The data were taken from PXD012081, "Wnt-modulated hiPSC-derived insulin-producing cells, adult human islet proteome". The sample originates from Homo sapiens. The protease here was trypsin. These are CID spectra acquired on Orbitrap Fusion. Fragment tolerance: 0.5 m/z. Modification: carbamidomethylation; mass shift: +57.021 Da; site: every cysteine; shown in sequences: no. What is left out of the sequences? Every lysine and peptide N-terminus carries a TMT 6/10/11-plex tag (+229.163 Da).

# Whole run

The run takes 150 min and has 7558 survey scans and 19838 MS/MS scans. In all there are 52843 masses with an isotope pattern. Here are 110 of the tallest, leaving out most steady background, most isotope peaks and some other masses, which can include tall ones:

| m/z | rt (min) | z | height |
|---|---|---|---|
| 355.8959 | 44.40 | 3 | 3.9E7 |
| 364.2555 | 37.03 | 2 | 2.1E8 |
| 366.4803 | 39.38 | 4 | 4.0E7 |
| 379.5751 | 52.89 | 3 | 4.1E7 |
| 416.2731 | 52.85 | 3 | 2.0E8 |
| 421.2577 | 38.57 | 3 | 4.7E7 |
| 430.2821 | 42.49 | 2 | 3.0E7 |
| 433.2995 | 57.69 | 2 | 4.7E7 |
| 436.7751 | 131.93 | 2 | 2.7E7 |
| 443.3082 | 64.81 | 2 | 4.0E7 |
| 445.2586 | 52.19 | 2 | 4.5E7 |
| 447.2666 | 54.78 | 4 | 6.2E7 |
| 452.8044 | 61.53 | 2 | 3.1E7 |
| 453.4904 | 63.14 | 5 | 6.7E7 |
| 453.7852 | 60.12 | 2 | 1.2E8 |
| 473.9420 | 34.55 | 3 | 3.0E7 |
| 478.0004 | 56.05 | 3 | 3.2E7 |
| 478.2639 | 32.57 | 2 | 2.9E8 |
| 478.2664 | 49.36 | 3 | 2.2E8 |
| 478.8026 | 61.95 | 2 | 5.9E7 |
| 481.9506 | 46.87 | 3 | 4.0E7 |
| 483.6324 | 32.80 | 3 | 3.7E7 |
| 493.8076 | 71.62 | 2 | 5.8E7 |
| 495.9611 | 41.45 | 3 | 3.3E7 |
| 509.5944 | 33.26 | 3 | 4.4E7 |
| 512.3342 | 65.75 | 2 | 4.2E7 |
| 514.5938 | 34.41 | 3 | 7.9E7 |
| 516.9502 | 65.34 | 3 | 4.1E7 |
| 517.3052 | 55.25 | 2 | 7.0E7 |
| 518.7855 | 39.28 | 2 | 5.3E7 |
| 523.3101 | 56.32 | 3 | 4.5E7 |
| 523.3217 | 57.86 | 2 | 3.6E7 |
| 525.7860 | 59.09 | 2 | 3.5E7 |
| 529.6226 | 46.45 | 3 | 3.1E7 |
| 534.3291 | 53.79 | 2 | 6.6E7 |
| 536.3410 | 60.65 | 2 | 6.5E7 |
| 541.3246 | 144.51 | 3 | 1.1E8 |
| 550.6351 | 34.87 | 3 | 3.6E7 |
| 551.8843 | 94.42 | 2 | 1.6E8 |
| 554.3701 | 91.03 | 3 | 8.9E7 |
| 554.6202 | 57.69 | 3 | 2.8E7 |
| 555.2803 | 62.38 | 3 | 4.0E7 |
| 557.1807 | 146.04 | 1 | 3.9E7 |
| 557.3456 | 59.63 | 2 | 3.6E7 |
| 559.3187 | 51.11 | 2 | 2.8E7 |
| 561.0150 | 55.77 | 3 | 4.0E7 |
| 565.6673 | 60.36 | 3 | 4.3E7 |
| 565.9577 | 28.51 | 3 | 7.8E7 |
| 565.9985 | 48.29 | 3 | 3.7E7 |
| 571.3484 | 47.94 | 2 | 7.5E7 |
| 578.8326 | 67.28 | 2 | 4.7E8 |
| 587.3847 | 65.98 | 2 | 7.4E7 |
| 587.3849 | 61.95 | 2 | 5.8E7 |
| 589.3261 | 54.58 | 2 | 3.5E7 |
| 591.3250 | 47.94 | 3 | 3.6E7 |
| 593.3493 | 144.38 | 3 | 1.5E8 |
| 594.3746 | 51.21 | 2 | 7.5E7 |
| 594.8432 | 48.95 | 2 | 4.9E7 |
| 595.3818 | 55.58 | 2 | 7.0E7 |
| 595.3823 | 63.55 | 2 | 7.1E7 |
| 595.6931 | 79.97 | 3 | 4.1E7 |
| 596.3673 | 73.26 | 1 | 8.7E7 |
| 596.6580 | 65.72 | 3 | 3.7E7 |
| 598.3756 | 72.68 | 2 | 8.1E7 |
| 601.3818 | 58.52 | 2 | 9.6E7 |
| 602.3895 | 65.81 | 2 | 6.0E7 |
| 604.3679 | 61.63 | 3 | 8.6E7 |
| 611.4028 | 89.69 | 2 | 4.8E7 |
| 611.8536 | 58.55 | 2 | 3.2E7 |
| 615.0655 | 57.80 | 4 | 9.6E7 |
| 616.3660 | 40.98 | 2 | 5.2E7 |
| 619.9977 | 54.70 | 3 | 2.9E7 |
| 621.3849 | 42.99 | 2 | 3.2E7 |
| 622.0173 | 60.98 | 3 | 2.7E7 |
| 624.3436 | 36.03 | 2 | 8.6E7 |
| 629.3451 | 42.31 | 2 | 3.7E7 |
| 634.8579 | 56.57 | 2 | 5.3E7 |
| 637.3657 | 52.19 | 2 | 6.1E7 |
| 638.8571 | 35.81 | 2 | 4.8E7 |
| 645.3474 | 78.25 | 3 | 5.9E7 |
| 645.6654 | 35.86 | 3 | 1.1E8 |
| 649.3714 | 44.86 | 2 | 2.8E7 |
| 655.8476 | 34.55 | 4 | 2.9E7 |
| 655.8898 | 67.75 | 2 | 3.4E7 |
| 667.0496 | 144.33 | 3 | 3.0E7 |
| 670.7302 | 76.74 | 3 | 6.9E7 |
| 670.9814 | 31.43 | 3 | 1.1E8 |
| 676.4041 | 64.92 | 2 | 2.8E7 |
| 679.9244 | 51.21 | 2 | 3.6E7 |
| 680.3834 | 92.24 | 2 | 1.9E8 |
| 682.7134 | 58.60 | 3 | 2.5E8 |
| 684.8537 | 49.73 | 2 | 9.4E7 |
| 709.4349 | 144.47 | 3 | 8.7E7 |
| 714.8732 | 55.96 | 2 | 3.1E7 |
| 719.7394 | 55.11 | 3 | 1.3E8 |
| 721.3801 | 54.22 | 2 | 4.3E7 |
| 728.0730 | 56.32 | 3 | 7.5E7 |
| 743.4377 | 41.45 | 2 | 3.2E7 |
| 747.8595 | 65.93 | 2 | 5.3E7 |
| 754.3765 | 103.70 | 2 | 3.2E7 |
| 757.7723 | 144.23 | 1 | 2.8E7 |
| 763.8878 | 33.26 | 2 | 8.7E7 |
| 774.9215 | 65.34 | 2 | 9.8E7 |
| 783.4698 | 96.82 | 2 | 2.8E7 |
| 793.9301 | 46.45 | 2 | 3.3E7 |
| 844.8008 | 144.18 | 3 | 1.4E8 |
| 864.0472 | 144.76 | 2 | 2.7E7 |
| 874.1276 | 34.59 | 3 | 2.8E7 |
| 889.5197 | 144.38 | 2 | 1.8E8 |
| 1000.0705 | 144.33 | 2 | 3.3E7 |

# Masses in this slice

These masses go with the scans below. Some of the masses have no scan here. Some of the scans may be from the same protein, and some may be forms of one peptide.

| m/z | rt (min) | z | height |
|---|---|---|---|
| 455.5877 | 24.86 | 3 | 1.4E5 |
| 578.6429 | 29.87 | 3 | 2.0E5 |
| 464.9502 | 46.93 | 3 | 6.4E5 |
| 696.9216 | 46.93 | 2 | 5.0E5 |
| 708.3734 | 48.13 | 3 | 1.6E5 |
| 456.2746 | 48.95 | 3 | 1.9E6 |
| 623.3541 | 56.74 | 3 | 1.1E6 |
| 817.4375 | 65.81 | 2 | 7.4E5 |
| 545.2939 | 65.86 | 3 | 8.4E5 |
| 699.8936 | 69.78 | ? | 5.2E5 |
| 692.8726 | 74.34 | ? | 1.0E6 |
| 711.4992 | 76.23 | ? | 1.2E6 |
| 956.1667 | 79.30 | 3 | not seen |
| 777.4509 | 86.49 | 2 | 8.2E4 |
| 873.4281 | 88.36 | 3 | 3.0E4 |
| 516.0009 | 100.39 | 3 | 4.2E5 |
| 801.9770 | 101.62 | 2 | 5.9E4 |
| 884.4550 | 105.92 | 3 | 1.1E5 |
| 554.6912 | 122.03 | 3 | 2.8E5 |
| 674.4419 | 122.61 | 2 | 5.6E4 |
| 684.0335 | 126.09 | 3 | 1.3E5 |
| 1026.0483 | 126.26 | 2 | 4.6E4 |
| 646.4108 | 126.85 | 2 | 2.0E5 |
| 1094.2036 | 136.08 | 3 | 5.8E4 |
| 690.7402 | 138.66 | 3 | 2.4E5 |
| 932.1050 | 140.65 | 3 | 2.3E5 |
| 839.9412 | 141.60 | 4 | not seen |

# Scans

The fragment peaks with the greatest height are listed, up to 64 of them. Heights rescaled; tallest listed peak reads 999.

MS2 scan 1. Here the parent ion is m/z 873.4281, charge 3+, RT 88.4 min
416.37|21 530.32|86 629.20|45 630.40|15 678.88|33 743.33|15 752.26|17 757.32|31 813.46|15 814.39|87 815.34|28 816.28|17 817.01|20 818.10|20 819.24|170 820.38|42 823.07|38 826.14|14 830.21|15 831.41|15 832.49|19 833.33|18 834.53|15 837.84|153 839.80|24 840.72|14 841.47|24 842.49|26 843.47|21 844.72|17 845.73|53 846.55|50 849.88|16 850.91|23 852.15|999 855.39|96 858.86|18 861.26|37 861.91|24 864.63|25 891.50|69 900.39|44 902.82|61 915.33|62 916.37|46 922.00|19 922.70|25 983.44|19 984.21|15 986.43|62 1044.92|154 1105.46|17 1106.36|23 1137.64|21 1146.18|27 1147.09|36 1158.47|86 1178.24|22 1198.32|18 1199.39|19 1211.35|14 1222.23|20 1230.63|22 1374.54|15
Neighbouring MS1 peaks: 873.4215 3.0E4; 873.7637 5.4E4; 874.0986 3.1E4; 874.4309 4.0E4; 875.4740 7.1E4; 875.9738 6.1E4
Sequences that fit: {"LSNCDPPPTYEEATGQVNLQR": "firm"}
Peaks accounted for: {"530.32": "y4", "629.20": "y5", "757.32": "y6", "814.39": "y7", "915.33": "y8", "986.43": "y9", "900.39": "y16++", "819.24": "b5", "916.37": "b6", "1374.54": "b10", "817.01": "b12++", "902.82": "b14++", "1044.92": "b17++", "1158.47": "b19++", "678.88": "b10-H2O++", "852.15": "y15++ or b13++", "815.34": "y7 13C", "820.38": "b5 13C"}

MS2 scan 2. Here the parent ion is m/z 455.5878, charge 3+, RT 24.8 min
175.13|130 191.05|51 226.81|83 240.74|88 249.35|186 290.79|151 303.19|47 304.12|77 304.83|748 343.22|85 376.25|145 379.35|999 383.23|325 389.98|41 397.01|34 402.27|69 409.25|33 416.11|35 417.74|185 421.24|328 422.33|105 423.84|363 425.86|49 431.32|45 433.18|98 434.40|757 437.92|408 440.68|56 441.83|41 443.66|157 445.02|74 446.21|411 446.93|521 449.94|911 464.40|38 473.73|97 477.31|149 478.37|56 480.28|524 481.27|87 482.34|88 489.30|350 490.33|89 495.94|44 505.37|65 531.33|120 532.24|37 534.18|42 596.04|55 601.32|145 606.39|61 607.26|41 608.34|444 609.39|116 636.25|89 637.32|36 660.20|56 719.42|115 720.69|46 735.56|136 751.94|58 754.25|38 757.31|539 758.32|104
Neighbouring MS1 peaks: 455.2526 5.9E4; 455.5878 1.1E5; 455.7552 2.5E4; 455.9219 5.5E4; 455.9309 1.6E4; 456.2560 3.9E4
Sequences that fit: {"LHQPEEVQR": "firm"}
Peaks accounted for: {"175.13": "y1", "303.19": "y2", "402.27": "y3", "531.33": "y4", "757.31": "y6", "379.35": "y6++", "443.66": "y7++", "343.22": "b1", "480.28": "b2", "240.74": "b2++", "608.34": "b3", "304.83": "b3++", "417.74": "b5++", "482.34": "b6++", "596.04": "b8++", "473.73": "b6-NH3++ or b6-H2O++", "449.94": "parent-H2O+++", "481.27": "b2 13C", "532.24": "y4 13C", "609.39": "b3 13C", "758.32": "y6 13C"}

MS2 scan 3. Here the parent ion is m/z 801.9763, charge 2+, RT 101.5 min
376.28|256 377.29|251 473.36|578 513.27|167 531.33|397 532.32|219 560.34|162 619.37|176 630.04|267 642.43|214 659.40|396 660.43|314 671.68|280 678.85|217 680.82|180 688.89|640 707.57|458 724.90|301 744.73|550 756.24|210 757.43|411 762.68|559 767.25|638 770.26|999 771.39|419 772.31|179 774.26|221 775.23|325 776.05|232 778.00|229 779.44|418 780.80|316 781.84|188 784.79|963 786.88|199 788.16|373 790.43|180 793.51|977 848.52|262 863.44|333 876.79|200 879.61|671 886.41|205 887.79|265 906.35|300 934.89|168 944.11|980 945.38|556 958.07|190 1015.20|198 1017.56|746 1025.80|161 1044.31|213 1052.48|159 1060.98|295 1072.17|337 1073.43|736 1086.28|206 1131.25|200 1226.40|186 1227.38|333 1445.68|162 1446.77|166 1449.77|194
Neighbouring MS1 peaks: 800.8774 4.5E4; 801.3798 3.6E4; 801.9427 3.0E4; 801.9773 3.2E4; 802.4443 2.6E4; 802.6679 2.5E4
Sequences that fit: {"SLQSALDVSPK": "good"}
Peaks accounted for: {"376.28": "y1", "473.36": "y2", "560.34": "y3", "659.40": "y4", "774.26": "y5", "1227.38": "b10", "756.24": "y5-H2O"}

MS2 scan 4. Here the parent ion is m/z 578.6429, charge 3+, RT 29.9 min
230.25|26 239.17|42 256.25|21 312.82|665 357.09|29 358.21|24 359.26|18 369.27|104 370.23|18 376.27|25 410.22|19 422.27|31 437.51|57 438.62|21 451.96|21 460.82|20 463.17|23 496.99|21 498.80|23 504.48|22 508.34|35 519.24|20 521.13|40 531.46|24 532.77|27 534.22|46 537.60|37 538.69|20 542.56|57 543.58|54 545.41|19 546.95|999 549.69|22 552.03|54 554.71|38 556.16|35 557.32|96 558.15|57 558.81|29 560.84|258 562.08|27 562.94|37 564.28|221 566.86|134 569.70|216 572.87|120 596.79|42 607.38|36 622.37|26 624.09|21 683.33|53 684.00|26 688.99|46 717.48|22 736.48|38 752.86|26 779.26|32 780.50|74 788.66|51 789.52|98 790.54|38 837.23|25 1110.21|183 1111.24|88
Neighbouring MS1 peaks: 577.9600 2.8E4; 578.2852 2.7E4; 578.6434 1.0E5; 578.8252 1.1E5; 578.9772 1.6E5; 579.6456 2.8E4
Sequences that fit: {"QYTNTTGDVRPPR": "firm"}
Peaks accounted for: {"369.27": "y3", "312.82": "y5++", "521.13": "b2", "622.37": "b3", "837.23": "b5", "1110.21": "b8", "683.33": "b10++", "780.50": "b12++", "546.95": "b8-H2O++", "572.87": "parent-H2O+++", "370.23": "y3 13C", "1111.24": "b8 13C"}

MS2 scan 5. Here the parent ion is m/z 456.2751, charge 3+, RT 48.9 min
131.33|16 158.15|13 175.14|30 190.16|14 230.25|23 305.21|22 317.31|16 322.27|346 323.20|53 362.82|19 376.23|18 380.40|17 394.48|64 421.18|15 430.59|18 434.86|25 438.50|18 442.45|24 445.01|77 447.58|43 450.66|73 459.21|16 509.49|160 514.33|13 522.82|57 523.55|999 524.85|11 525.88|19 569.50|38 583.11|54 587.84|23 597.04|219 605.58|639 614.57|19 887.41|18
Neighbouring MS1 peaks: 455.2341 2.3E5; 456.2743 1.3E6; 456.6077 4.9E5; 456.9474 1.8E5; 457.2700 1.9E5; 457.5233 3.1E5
Sequences that fit: {"SLKEEFR": "firm"}
Peaks accounted for: {"175.14": "y1", "322.27": "y2", "394.48": "b3++", "523.55": "b5++", "597.04": "b6++", "305.21": "y2-NH3", "587.84": "b6-H2O++"}

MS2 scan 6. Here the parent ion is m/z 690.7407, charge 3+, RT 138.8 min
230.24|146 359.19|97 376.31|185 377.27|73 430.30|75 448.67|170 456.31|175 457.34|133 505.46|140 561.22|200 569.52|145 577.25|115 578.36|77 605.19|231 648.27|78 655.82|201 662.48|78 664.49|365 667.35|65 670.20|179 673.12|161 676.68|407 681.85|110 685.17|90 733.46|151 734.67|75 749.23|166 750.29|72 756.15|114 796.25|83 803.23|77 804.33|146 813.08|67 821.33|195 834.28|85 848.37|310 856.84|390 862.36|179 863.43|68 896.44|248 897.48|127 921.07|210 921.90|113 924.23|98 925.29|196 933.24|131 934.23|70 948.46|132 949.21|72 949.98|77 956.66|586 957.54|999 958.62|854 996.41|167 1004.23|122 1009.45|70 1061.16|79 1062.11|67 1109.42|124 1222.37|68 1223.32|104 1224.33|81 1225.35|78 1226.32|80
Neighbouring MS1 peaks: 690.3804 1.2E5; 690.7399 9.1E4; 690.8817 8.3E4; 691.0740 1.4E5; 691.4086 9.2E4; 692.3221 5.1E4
Sequences that fit: {"EAMMGLAQLYKK": "tentative", "EAMMGLAQIYKK": "tentative"}
I/L variants: identical fragment masses.
Peaks accounted for (top candidate): {"376.31": "y1", "733.46": "y2", "896.44": "y3", "505.46": "y4++", "569.52": "y5++", "605.19": "y6++", "821.33": "y10++", "856.84": "y11++", "359.19": "b1", "430.30": "b2", "561.22": "b3", "749.23": "b5", "862.36": "b6", "848.37": "b11++", "750.29": "b5 13C", "863.43": "b6 13C", "897.48": "y3 13C"}

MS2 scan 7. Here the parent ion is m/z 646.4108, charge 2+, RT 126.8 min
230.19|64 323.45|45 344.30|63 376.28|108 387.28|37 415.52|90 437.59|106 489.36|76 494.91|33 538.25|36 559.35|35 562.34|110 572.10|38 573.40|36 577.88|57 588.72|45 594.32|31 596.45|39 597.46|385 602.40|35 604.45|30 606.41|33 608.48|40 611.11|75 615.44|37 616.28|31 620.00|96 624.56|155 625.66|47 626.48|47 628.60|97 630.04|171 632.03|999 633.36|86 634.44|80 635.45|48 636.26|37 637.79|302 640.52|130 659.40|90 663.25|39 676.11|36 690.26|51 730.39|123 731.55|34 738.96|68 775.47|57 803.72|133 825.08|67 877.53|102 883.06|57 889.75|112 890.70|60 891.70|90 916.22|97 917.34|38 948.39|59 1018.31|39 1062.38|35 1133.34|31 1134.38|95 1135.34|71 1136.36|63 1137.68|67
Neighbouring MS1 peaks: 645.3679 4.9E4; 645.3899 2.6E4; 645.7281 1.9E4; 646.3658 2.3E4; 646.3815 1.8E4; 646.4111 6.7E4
Sequences that fit: {"NAFAGLLK": "firm"}
Peaks accounted for: {"376.28": "y1", "489.36": "y2", "602.40": "y3", "659.40": "y4", "730.39": "y5", "877.53": "y6", "344.30": "b1", "415.52": "b2", "562.34": "b3", "633.36": "b4", "690.26": "b5", "615.44": "b4-H2O", "387.28": "a2", "775.47": "a6", "637.79": "parent-H2O++", "731.55": "y5 13C"}

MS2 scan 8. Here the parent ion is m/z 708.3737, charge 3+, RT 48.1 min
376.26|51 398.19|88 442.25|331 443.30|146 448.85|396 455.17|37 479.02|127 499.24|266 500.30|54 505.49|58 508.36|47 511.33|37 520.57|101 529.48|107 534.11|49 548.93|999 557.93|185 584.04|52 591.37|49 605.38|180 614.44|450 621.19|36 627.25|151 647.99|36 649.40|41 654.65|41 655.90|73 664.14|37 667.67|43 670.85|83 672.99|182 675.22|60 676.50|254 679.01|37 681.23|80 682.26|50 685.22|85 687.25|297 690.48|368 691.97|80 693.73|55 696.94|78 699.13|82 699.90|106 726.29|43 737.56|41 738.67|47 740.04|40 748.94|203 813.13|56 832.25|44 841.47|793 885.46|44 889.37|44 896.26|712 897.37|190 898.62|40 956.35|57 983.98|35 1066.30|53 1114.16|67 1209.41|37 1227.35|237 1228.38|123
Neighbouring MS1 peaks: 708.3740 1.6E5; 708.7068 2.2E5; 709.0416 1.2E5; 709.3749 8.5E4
Sequences that fit: {"GVQGEQGATGLP(+15.99)GVQGPP(+15.99)GR": "fair"}
Peaks accounted for: {"442.25": "y4", "499.24": "y5", "627.25": "y6", "726.29": "y7", "896.26": "y9", "448.85": "y9++", "1066.30": "y11", "885.46": "b7", "956.35": "b8", "557.93": "b10++", "1227.35": "b11", "614.44": "b11++", "670.85": "b12++", "699.13": "b13++", "748.94": "b14++", "841.47": "b16++", "548.93": "b10-H2O++", "605.38": "b11-H2O++", "690.48": "b13-H2O++", "500.30": "y5 13C", "897.37": "y9 13C", "1228.38": "b11 13C"}

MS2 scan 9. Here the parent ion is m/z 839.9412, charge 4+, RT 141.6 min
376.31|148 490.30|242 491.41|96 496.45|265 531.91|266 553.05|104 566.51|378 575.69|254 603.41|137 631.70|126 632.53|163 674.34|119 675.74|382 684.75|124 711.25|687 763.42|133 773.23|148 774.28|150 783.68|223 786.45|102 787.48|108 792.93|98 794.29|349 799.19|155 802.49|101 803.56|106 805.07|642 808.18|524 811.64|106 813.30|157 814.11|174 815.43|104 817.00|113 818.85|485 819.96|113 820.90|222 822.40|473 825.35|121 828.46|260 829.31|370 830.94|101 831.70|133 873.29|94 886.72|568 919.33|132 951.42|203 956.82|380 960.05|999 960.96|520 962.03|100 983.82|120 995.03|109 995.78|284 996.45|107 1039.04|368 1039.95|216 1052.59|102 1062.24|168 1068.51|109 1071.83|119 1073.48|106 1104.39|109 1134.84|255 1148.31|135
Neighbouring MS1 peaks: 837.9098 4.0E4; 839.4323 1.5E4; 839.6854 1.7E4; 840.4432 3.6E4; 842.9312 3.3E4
Sequences that fit: {"QSTQVM(+15.99)AASMSAFDPLKNQDEINK": "good"}
Peaks accounted for: {"376.31": "y1", "490.30": "y2", "603.41": "y3", "886.72": "y11++", "960.05": "y12++", "995.78": "y13++", "1039.04": "y14++", "1148.31": "y16++", "674.34": "b4", "1134.84": "b17++", "491.41": "y2 13C"}

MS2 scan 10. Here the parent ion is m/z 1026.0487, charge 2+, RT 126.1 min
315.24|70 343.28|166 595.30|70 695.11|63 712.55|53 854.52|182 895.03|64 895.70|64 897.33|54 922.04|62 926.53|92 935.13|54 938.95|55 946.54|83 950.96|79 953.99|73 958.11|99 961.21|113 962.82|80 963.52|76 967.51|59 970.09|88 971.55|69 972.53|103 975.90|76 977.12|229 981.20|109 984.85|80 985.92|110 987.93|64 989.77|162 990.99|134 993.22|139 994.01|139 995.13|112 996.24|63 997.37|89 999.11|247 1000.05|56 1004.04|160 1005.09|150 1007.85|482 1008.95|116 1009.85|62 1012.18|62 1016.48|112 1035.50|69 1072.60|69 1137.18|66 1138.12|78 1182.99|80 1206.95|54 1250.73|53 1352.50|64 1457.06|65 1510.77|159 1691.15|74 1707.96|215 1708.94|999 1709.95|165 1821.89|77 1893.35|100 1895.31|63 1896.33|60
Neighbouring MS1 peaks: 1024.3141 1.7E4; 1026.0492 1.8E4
Sequences that fit: {"LPTGTTLESAGVVCPYR as its M+1 isotope": "tentative"}
Peaks accounted for: {"595.30": "y4", "1250.73": "y11", "1707.96": "y16", "854.52": "y16++", "343.28": "b1", "895.70": "b7-H2O", "315.24": "a1", "1016.48": "parent-H2O++"}

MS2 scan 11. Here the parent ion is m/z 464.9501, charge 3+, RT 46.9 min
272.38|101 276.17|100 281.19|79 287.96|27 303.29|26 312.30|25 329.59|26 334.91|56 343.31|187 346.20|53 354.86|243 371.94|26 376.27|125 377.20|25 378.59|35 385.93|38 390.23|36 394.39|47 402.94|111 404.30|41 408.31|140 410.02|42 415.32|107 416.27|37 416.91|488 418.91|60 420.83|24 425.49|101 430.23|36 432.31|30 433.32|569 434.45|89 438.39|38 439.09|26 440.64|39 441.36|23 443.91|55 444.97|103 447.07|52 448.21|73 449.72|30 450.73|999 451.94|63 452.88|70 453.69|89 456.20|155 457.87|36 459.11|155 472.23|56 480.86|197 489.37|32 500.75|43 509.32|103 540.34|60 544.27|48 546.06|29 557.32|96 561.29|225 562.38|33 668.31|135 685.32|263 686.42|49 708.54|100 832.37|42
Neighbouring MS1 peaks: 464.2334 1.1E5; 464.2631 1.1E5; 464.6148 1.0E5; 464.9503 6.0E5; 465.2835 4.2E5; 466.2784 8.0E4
Sequences that fit: {"GLREFQGK": "firm"}
Peaks accounted for: {"376.27": "y1", "433.32": "y2", "561.29": "y3", "708.54": "y4", "354.86": "y4++", "685.32": "b4", "343.31": "b4++", "832.37": "b5", "416.91": "b5++", "480.86": "b6++", "509.32": "b7++", "415.32": "y2-H2O", "459.11": "parent-H2O+++", "377.20": "y1 13C", "434.45": "y2 13C", "562.38": "y3 13C", "686.42": "b4 13C"}

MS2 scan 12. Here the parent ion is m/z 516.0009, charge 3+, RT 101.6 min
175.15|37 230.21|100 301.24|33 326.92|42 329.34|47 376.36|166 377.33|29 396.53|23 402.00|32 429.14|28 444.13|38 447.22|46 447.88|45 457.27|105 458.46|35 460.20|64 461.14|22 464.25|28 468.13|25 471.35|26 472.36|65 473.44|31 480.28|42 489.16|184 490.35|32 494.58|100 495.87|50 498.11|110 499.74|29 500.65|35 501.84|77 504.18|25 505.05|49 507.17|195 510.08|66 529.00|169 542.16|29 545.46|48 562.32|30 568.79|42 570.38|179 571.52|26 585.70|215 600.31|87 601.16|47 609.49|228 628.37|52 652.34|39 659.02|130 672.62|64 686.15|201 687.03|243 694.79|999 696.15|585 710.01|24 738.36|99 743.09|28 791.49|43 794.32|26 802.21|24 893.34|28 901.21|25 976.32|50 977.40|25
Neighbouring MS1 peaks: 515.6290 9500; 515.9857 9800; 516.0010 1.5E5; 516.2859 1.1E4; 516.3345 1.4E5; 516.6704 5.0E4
Sequences that fit: {"VQLPAYLKR": "firm"}
Peaks accounted for: {"175.15": "y1", "489.16": "y6++", "545.46": "y7++", "609.49": "y8++", "457.27": "b2", "570.38": "b3", "738.36": "b5", "686.15": "b8++", "301.24": "a1", "458.46": "b2 13C", "571.52": "b3 13C"}

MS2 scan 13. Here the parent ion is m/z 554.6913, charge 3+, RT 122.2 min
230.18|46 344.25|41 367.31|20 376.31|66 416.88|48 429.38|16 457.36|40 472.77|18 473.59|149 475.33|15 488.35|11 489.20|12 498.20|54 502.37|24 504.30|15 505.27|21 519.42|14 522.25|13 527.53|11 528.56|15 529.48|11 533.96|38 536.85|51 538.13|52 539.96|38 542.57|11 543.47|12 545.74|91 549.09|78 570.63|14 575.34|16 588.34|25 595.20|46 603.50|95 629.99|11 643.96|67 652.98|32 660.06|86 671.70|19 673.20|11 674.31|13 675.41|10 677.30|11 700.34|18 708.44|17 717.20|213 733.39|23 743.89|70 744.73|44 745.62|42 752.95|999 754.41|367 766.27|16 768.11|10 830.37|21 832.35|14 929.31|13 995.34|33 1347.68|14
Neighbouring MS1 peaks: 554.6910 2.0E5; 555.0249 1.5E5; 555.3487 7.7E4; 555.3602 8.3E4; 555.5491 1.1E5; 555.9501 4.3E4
Sequences that fit: {"NLMEIVKK": "firm"}
Peaks accounted for: {"376.31": "y1", "733.39": "y2", "367.31": "y2++", "416.88": "y3++", "473.59": "y4++", "538.13": "y5++", "603.50": "y6++", "660.06": "y7++", "344.25": "b1", "457.36": "b2", "588.34": "b3", "717.20": "b4", "830.37": "b5", "643.96": "b7++"}

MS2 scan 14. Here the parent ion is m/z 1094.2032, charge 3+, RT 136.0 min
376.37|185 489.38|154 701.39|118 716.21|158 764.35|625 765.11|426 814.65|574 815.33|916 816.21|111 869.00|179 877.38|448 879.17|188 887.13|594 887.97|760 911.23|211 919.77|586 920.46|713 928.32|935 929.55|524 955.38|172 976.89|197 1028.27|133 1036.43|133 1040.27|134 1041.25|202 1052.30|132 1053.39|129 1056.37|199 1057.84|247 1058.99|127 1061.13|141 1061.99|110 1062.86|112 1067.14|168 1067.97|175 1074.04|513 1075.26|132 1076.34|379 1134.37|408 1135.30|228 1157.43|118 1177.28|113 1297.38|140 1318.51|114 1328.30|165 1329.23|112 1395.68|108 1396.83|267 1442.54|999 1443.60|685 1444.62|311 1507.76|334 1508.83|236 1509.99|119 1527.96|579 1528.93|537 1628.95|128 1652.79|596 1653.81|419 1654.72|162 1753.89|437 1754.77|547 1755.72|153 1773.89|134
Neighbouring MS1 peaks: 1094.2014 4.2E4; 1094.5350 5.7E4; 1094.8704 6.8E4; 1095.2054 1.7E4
Sequences that fit: {"ASGDYDNDCTNPITPLCTQPDQVIK": "good"}
Peaks accounted for: {"376.37": "y1", "489.38": "y2", "716.21": "y10++", "1527.96": "y11", "1628.95": "y12", "815.33": "y12++", "920.46": "y14++", "1442.54": "b11", "1652.79": "b13", "1753.89": "b14", "877.38": "b14++", "1062.86": "b17++", "1177.28": "b19++", "1396.83": "b23++", "911.23": "y14-H2O++", "1443.60": "b11 13C", "1528.93": "y11 13C", "1653.81": "b13 13C", "1754.77": "b14 13C"}

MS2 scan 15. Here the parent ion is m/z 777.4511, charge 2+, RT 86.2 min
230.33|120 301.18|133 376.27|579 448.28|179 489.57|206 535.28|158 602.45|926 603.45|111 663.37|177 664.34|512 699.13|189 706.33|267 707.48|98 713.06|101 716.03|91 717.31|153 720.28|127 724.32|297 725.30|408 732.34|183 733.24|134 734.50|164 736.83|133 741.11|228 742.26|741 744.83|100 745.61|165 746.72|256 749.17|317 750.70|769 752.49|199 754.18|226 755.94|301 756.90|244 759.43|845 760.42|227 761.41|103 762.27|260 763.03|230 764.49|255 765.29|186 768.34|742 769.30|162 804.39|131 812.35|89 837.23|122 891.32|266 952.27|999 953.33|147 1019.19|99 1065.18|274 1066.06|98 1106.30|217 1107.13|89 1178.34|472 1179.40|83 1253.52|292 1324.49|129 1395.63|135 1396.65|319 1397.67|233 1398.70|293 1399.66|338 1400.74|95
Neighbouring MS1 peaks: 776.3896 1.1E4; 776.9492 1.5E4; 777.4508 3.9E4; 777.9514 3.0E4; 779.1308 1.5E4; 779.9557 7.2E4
Sequences that fit: {"AFSQSSDLIK": "firm"}
Peaks accounted for: {"376.27": "y1", "602.45": "y3", "717.31": "y4", "804.39": "y5", "891.32": "y6", "1019.19": "y7", "1106.30": "y8", "1253.52": "y9", "301.18": "b1", "448.28": "b2", "535.28": "b3", "663.37": "b4", "837.23": "b6", "952.27": "b7", "1065.18": "b8", "1178.34": "b9", "732.34": "b5-H2O", "768.34": "parent-H2O++", "603.45": "y3 13C", "953.33": "b7 13C", "1066.06": "b8 13C", "1107.13": "y8 13C", "1179.40": "b9 13C"}

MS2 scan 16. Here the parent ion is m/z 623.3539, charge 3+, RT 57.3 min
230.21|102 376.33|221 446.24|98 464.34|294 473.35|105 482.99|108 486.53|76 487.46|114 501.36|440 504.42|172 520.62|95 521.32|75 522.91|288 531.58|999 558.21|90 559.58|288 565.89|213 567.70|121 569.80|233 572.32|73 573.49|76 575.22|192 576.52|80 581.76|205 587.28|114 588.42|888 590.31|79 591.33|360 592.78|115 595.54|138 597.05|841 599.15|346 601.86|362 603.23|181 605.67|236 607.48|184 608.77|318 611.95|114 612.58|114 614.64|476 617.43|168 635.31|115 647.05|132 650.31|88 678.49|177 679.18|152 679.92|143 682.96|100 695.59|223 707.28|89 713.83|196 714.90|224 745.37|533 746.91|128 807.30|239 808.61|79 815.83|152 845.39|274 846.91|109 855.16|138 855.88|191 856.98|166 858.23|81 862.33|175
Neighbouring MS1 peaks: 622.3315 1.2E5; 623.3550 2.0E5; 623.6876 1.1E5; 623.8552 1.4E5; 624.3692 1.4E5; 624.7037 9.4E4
Sequences that fit: {"QRYVLGDTAMQK": "firm"}
Peaks accounted for: {"376.33": "y1", "504.42": "y2", "635.31": "y3", "807.30": "y5", "531.58": "b7++", "581.76": "b8++", "682.96": "b10++", "746.91": "b11++ or y11-H2O++"}

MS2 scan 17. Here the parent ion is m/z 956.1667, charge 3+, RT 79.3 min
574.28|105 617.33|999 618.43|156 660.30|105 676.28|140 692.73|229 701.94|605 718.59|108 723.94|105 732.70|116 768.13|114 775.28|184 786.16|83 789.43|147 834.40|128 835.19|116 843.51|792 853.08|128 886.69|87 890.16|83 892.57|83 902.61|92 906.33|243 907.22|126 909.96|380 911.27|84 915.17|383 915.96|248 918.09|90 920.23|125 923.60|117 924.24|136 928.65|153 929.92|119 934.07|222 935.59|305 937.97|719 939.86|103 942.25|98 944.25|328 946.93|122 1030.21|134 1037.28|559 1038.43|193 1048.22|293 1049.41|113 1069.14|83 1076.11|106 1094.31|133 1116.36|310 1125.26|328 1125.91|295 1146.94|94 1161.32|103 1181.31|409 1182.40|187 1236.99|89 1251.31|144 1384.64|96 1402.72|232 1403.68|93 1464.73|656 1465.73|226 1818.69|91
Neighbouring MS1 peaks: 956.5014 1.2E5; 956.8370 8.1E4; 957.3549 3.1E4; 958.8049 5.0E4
Sequences that fit: {"GETGPP(+15.99)GPVGSP(+15.99)GLP(+15.99)GAIGTDGTP(+15.99)GAK": "speculative"}
Peaks accounted for: {"617.33": "y4", "775.28": "y6", "890.16": "y7", "1048.22": "y9", "1161.32": "y10", "1402.72": "y13", "701.94": "y13++", "843.51": "y16++", "886.69": "y17++", "915.17": "y18++", "1146.94": "y23++", "574.28": "b4", "1037.28": "b9", "1094.31": "b10", "1181.31": "b11", "676.28": "b13++", "1464.73": "b14", "732.70": "b14++", "789.43": "b15++", "1818.69": "b18", "909.96": "b18++", "1125.26": "b23++", "834.40": "y16-H2O++", "920.23": "b8-H2O", "723.94": "b14-H2O++", "1116.36": "b23-H2O++", "1236.99": "b26-H2O++", "618.43": "y4 13C", "1038.43": "b9 13C", "1049.41": "y9 13C", "1182.40": "b11 13C", "1403.68": "y13 13C", "1465.73": "b14 13C"}

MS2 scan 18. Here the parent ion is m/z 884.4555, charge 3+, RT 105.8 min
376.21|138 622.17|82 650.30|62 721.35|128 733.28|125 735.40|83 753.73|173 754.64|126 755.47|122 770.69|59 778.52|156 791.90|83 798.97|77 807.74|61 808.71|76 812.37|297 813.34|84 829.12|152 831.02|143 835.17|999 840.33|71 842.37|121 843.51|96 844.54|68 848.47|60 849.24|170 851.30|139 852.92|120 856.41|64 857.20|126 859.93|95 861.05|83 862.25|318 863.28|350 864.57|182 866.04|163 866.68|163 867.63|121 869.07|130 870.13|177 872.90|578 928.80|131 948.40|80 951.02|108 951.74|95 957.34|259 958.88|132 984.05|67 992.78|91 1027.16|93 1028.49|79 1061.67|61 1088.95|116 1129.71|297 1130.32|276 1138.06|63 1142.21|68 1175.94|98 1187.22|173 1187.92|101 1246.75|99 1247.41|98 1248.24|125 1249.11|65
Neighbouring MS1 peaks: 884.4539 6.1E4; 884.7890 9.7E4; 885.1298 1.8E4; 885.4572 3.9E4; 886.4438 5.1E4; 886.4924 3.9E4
Sequences that fit: {"ASESSSEEKDDYEIFVK as its M+1 isotope": "good"}
Peaks accounted for: {"376.21": "y1", "735.40": "y4", "864.57": "y5", "872.90": "y10++", "1175.94": "y16++", "778.52": "b6", "812.37": "b11++", "958.88": "b13++", "1088.95": "b15++", "1138.06": "b16++", "798.97": "y9-H2O++"}

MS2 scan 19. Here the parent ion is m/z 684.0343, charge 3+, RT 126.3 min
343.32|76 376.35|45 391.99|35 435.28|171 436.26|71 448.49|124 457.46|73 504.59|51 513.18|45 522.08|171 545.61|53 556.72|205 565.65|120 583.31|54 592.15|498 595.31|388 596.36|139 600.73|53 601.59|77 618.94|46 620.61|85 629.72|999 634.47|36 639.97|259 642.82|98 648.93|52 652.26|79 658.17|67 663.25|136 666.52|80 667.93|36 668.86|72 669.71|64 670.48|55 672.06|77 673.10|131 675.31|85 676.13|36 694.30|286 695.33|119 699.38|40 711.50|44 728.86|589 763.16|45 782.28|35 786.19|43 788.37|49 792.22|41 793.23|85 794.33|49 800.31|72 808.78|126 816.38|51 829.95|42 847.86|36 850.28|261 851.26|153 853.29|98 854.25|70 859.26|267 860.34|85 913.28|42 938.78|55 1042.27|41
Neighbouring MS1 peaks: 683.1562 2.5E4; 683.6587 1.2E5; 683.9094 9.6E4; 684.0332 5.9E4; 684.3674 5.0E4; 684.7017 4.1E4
Sequences that fit: {"LPTGTTLESAGVVCPYR": "firm"}
Peaks accounted for: {"435.28": "y3", "595.31": "y4", "694.30": "y5", "793.23": "y6", "850.28": "y7", "343.32": "b1", "699.38": "b5", "800.31": "b6", "522.08": "b8++", "565.65": "b9++", "629.72": "b11++", "728.86": "b13++", "808.78": "b14++", "592.15": "b10-H2O++", "620.61": "b11-H2O++", "596.36": "y4 13C", "695.33": "y5 13C", "794.33": "y6 13C", "851.26": "y7 13C"}

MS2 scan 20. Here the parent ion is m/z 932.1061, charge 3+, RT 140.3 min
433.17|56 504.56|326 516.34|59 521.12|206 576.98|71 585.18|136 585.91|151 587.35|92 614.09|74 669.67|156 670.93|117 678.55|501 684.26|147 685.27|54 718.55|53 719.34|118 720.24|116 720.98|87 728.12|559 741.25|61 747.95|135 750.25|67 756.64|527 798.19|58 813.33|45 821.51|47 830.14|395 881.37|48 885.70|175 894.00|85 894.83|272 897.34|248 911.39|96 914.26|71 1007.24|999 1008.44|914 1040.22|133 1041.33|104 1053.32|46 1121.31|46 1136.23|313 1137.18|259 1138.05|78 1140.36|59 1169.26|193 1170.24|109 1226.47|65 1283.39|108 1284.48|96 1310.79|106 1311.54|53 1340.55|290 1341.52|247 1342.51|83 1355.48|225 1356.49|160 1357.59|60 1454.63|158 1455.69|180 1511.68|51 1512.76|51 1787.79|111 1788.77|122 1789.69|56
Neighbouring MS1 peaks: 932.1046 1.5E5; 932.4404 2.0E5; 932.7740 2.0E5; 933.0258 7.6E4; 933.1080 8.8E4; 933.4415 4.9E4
Sequences that fit: {"YQYGGNQEGEVGFEPCYAEVLR": "firm"}
Peaks accounted for: {"516.34": "y4", "587.35": "y5", "750.25": "y6", "1007.24": "y8", "1136.23": "y9", "1283.39": "y10", "1340.55": "y11", "670.93": "y11++", "813.33": "y14++", "521.12": "b2", "684.26": "b3", "741.25": "b4", "798.19": "b5", "1040.22": "b7", "1169.26": "b8", "585.18": "b8++", "1226.47": "b9", "1355.48": "b10", "678.55": "b10++", "1454.63": "b11", "728.12": "b11++", "1511.68": "b12", "756.64": "b12++", "830.14": "b13++", "1787.79": "b14", "894.83": "b14++", "1310.79": "b21++", "685.27": "b3 13C", "1041.33": "b7 13C", "1137.18": "y9 13C", "1170.24": "b8 13C", "1284.48": "y10 13C", "1341.52": "y11 13C", "1356.49": "b10 13C", "1455.69": "b11 13C", "1512.76": "b12 13C", "1788.77": "b14 13C"}

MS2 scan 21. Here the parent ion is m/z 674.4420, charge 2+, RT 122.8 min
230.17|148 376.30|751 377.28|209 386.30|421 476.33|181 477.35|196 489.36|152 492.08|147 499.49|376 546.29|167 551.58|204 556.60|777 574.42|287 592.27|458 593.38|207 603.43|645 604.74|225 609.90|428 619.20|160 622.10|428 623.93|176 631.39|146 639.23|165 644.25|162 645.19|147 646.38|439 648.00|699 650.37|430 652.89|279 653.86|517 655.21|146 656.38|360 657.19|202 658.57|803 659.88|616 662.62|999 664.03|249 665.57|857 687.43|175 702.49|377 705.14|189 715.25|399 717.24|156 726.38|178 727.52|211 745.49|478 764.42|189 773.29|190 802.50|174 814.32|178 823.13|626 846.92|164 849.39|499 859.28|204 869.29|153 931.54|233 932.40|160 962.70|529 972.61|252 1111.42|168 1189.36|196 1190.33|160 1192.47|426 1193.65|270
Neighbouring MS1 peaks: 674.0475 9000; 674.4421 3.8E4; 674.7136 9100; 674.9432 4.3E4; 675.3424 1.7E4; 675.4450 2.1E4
Sequences that fit: no reliable match

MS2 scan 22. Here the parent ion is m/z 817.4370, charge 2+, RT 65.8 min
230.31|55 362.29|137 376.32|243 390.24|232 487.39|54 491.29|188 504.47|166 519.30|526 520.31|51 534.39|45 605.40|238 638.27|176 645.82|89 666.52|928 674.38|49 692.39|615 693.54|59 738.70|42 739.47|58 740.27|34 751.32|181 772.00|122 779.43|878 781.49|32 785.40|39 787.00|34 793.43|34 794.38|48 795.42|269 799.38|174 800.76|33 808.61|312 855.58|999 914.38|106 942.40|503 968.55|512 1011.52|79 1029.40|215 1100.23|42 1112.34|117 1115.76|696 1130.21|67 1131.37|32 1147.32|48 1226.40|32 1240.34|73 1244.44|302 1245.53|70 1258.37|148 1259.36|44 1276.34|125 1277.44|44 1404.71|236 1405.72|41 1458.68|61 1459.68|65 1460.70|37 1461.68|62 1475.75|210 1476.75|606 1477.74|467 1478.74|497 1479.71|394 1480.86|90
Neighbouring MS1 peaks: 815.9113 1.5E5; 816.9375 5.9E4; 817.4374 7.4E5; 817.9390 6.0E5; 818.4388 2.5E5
Sequences that fit: {"CEFIYSTQK": "firm"}
Peaks accounted for: {"376.32": "y1", "504.47": "y2", "605.40": "y3", "692.39": "y4", "855.58": "y5", "968.55": "y6", "1115.76": "y7", "1244.44": "y8", "390.24": "b1", "519.30": "b2", "666.52": "b3", "779.43": "b4", "942.40": "b5", "1029.40": "b6", "487.39": "y2-NH3", "674.38": "y4-H2O", "1011.52": "b6-H2O", "362.29": "a1", "491.29": "a2", "638.27": "a3", "808.61": "parent-H2O++", "520.31": "b2 13C", "693.54": "y4 13C", "1245.53": "y8 13C"}

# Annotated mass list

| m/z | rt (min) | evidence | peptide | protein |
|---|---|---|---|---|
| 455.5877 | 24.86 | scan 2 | LHQPEEVQR | ENTPD5 |
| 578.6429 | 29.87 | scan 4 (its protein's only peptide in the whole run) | QYTNTTGDVRPPR | TTBK1 (rests on one peptide) |
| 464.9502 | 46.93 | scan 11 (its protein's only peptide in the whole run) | GLREFQGK | TRIM26 (rests on one peptide) |
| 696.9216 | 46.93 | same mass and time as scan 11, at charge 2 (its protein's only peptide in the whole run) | GLREFQGK | TRIM26 (rests on one peptide) |
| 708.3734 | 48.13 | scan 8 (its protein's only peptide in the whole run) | GVQGEQGATGLP(+15.99)GVQGPP(+15.99)GR (uncertain) | COL9A1, if the peptide is right (rests on one peptide) |
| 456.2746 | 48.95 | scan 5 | SLKEEFR | ERO1B |
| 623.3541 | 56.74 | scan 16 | QRYVLGDTAMQK | UBA6 |
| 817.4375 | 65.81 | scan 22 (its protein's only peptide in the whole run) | CEFIYSTQK | TMEFF1 (rests on one peptide) |
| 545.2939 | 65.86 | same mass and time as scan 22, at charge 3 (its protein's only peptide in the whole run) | CEFIYSTQK | TMEFF1 (rests on one peptide) |
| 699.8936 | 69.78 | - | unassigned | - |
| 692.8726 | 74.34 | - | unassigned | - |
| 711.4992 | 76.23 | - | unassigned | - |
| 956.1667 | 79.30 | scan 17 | GETGPP(+15.99)GPVGSP(+15.99)GLP(+15.99)GAIGTDGTP(+15.99)GAK (only a guess) | COL5A2, if the peptide is right |
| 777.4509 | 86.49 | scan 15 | AFSQSSDLIK | ZNF768 |
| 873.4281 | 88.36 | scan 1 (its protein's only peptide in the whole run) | LSNCDPPPTYEEATGQVNLQR | PRRG1 (rests on one peptide) |
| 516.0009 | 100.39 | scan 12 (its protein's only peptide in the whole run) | VQLPAYLKR | CISD2 (rests on one peptide) |
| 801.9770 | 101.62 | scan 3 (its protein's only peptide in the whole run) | SLQSALDVSPK | VRK3 (rests on one peptide) |
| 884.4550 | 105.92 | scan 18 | ASESSSEEKDDYEIFVK as its M+1 isotope | SON |
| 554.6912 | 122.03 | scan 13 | NLMEIVKK | AP3D1 |
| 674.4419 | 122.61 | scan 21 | unassigned | - |
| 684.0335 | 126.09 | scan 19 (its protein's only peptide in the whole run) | LPTGTTLESAGVVCPYR | POLG (rests on one peptide) |
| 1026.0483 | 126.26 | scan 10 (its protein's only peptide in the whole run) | LPTGTTLESAGVVCPYR as its M+1 isotope (uncertain) | POLG, if the peptide is right (rests on one peptide) |
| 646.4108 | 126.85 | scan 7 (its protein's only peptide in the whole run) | NAFAGLLK | LRRTM4 (rests on one peptide) |
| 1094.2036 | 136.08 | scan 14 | ASGDYDNDCTNPITPLCTQPDQVIK | WDR48 |
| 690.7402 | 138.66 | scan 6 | EAMMGLAQLYKK (I or L uncertain) | PDS5B (or a close relative) |
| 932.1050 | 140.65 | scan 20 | YQYGGNQEGEVGFEPCYAEVLR | ENTPD5 |
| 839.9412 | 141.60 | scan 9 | QSTQVM(+15.99)AASMSAFDPLKNQDEINK | TFG |

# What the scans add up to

- Scans 2 and 20: 2 peptides of Nucleoside diphosphate phosphatase ENTPD5 (ENTPD5, O75356). These scans cover residues 288-309 and 315-323 of its 428 residues.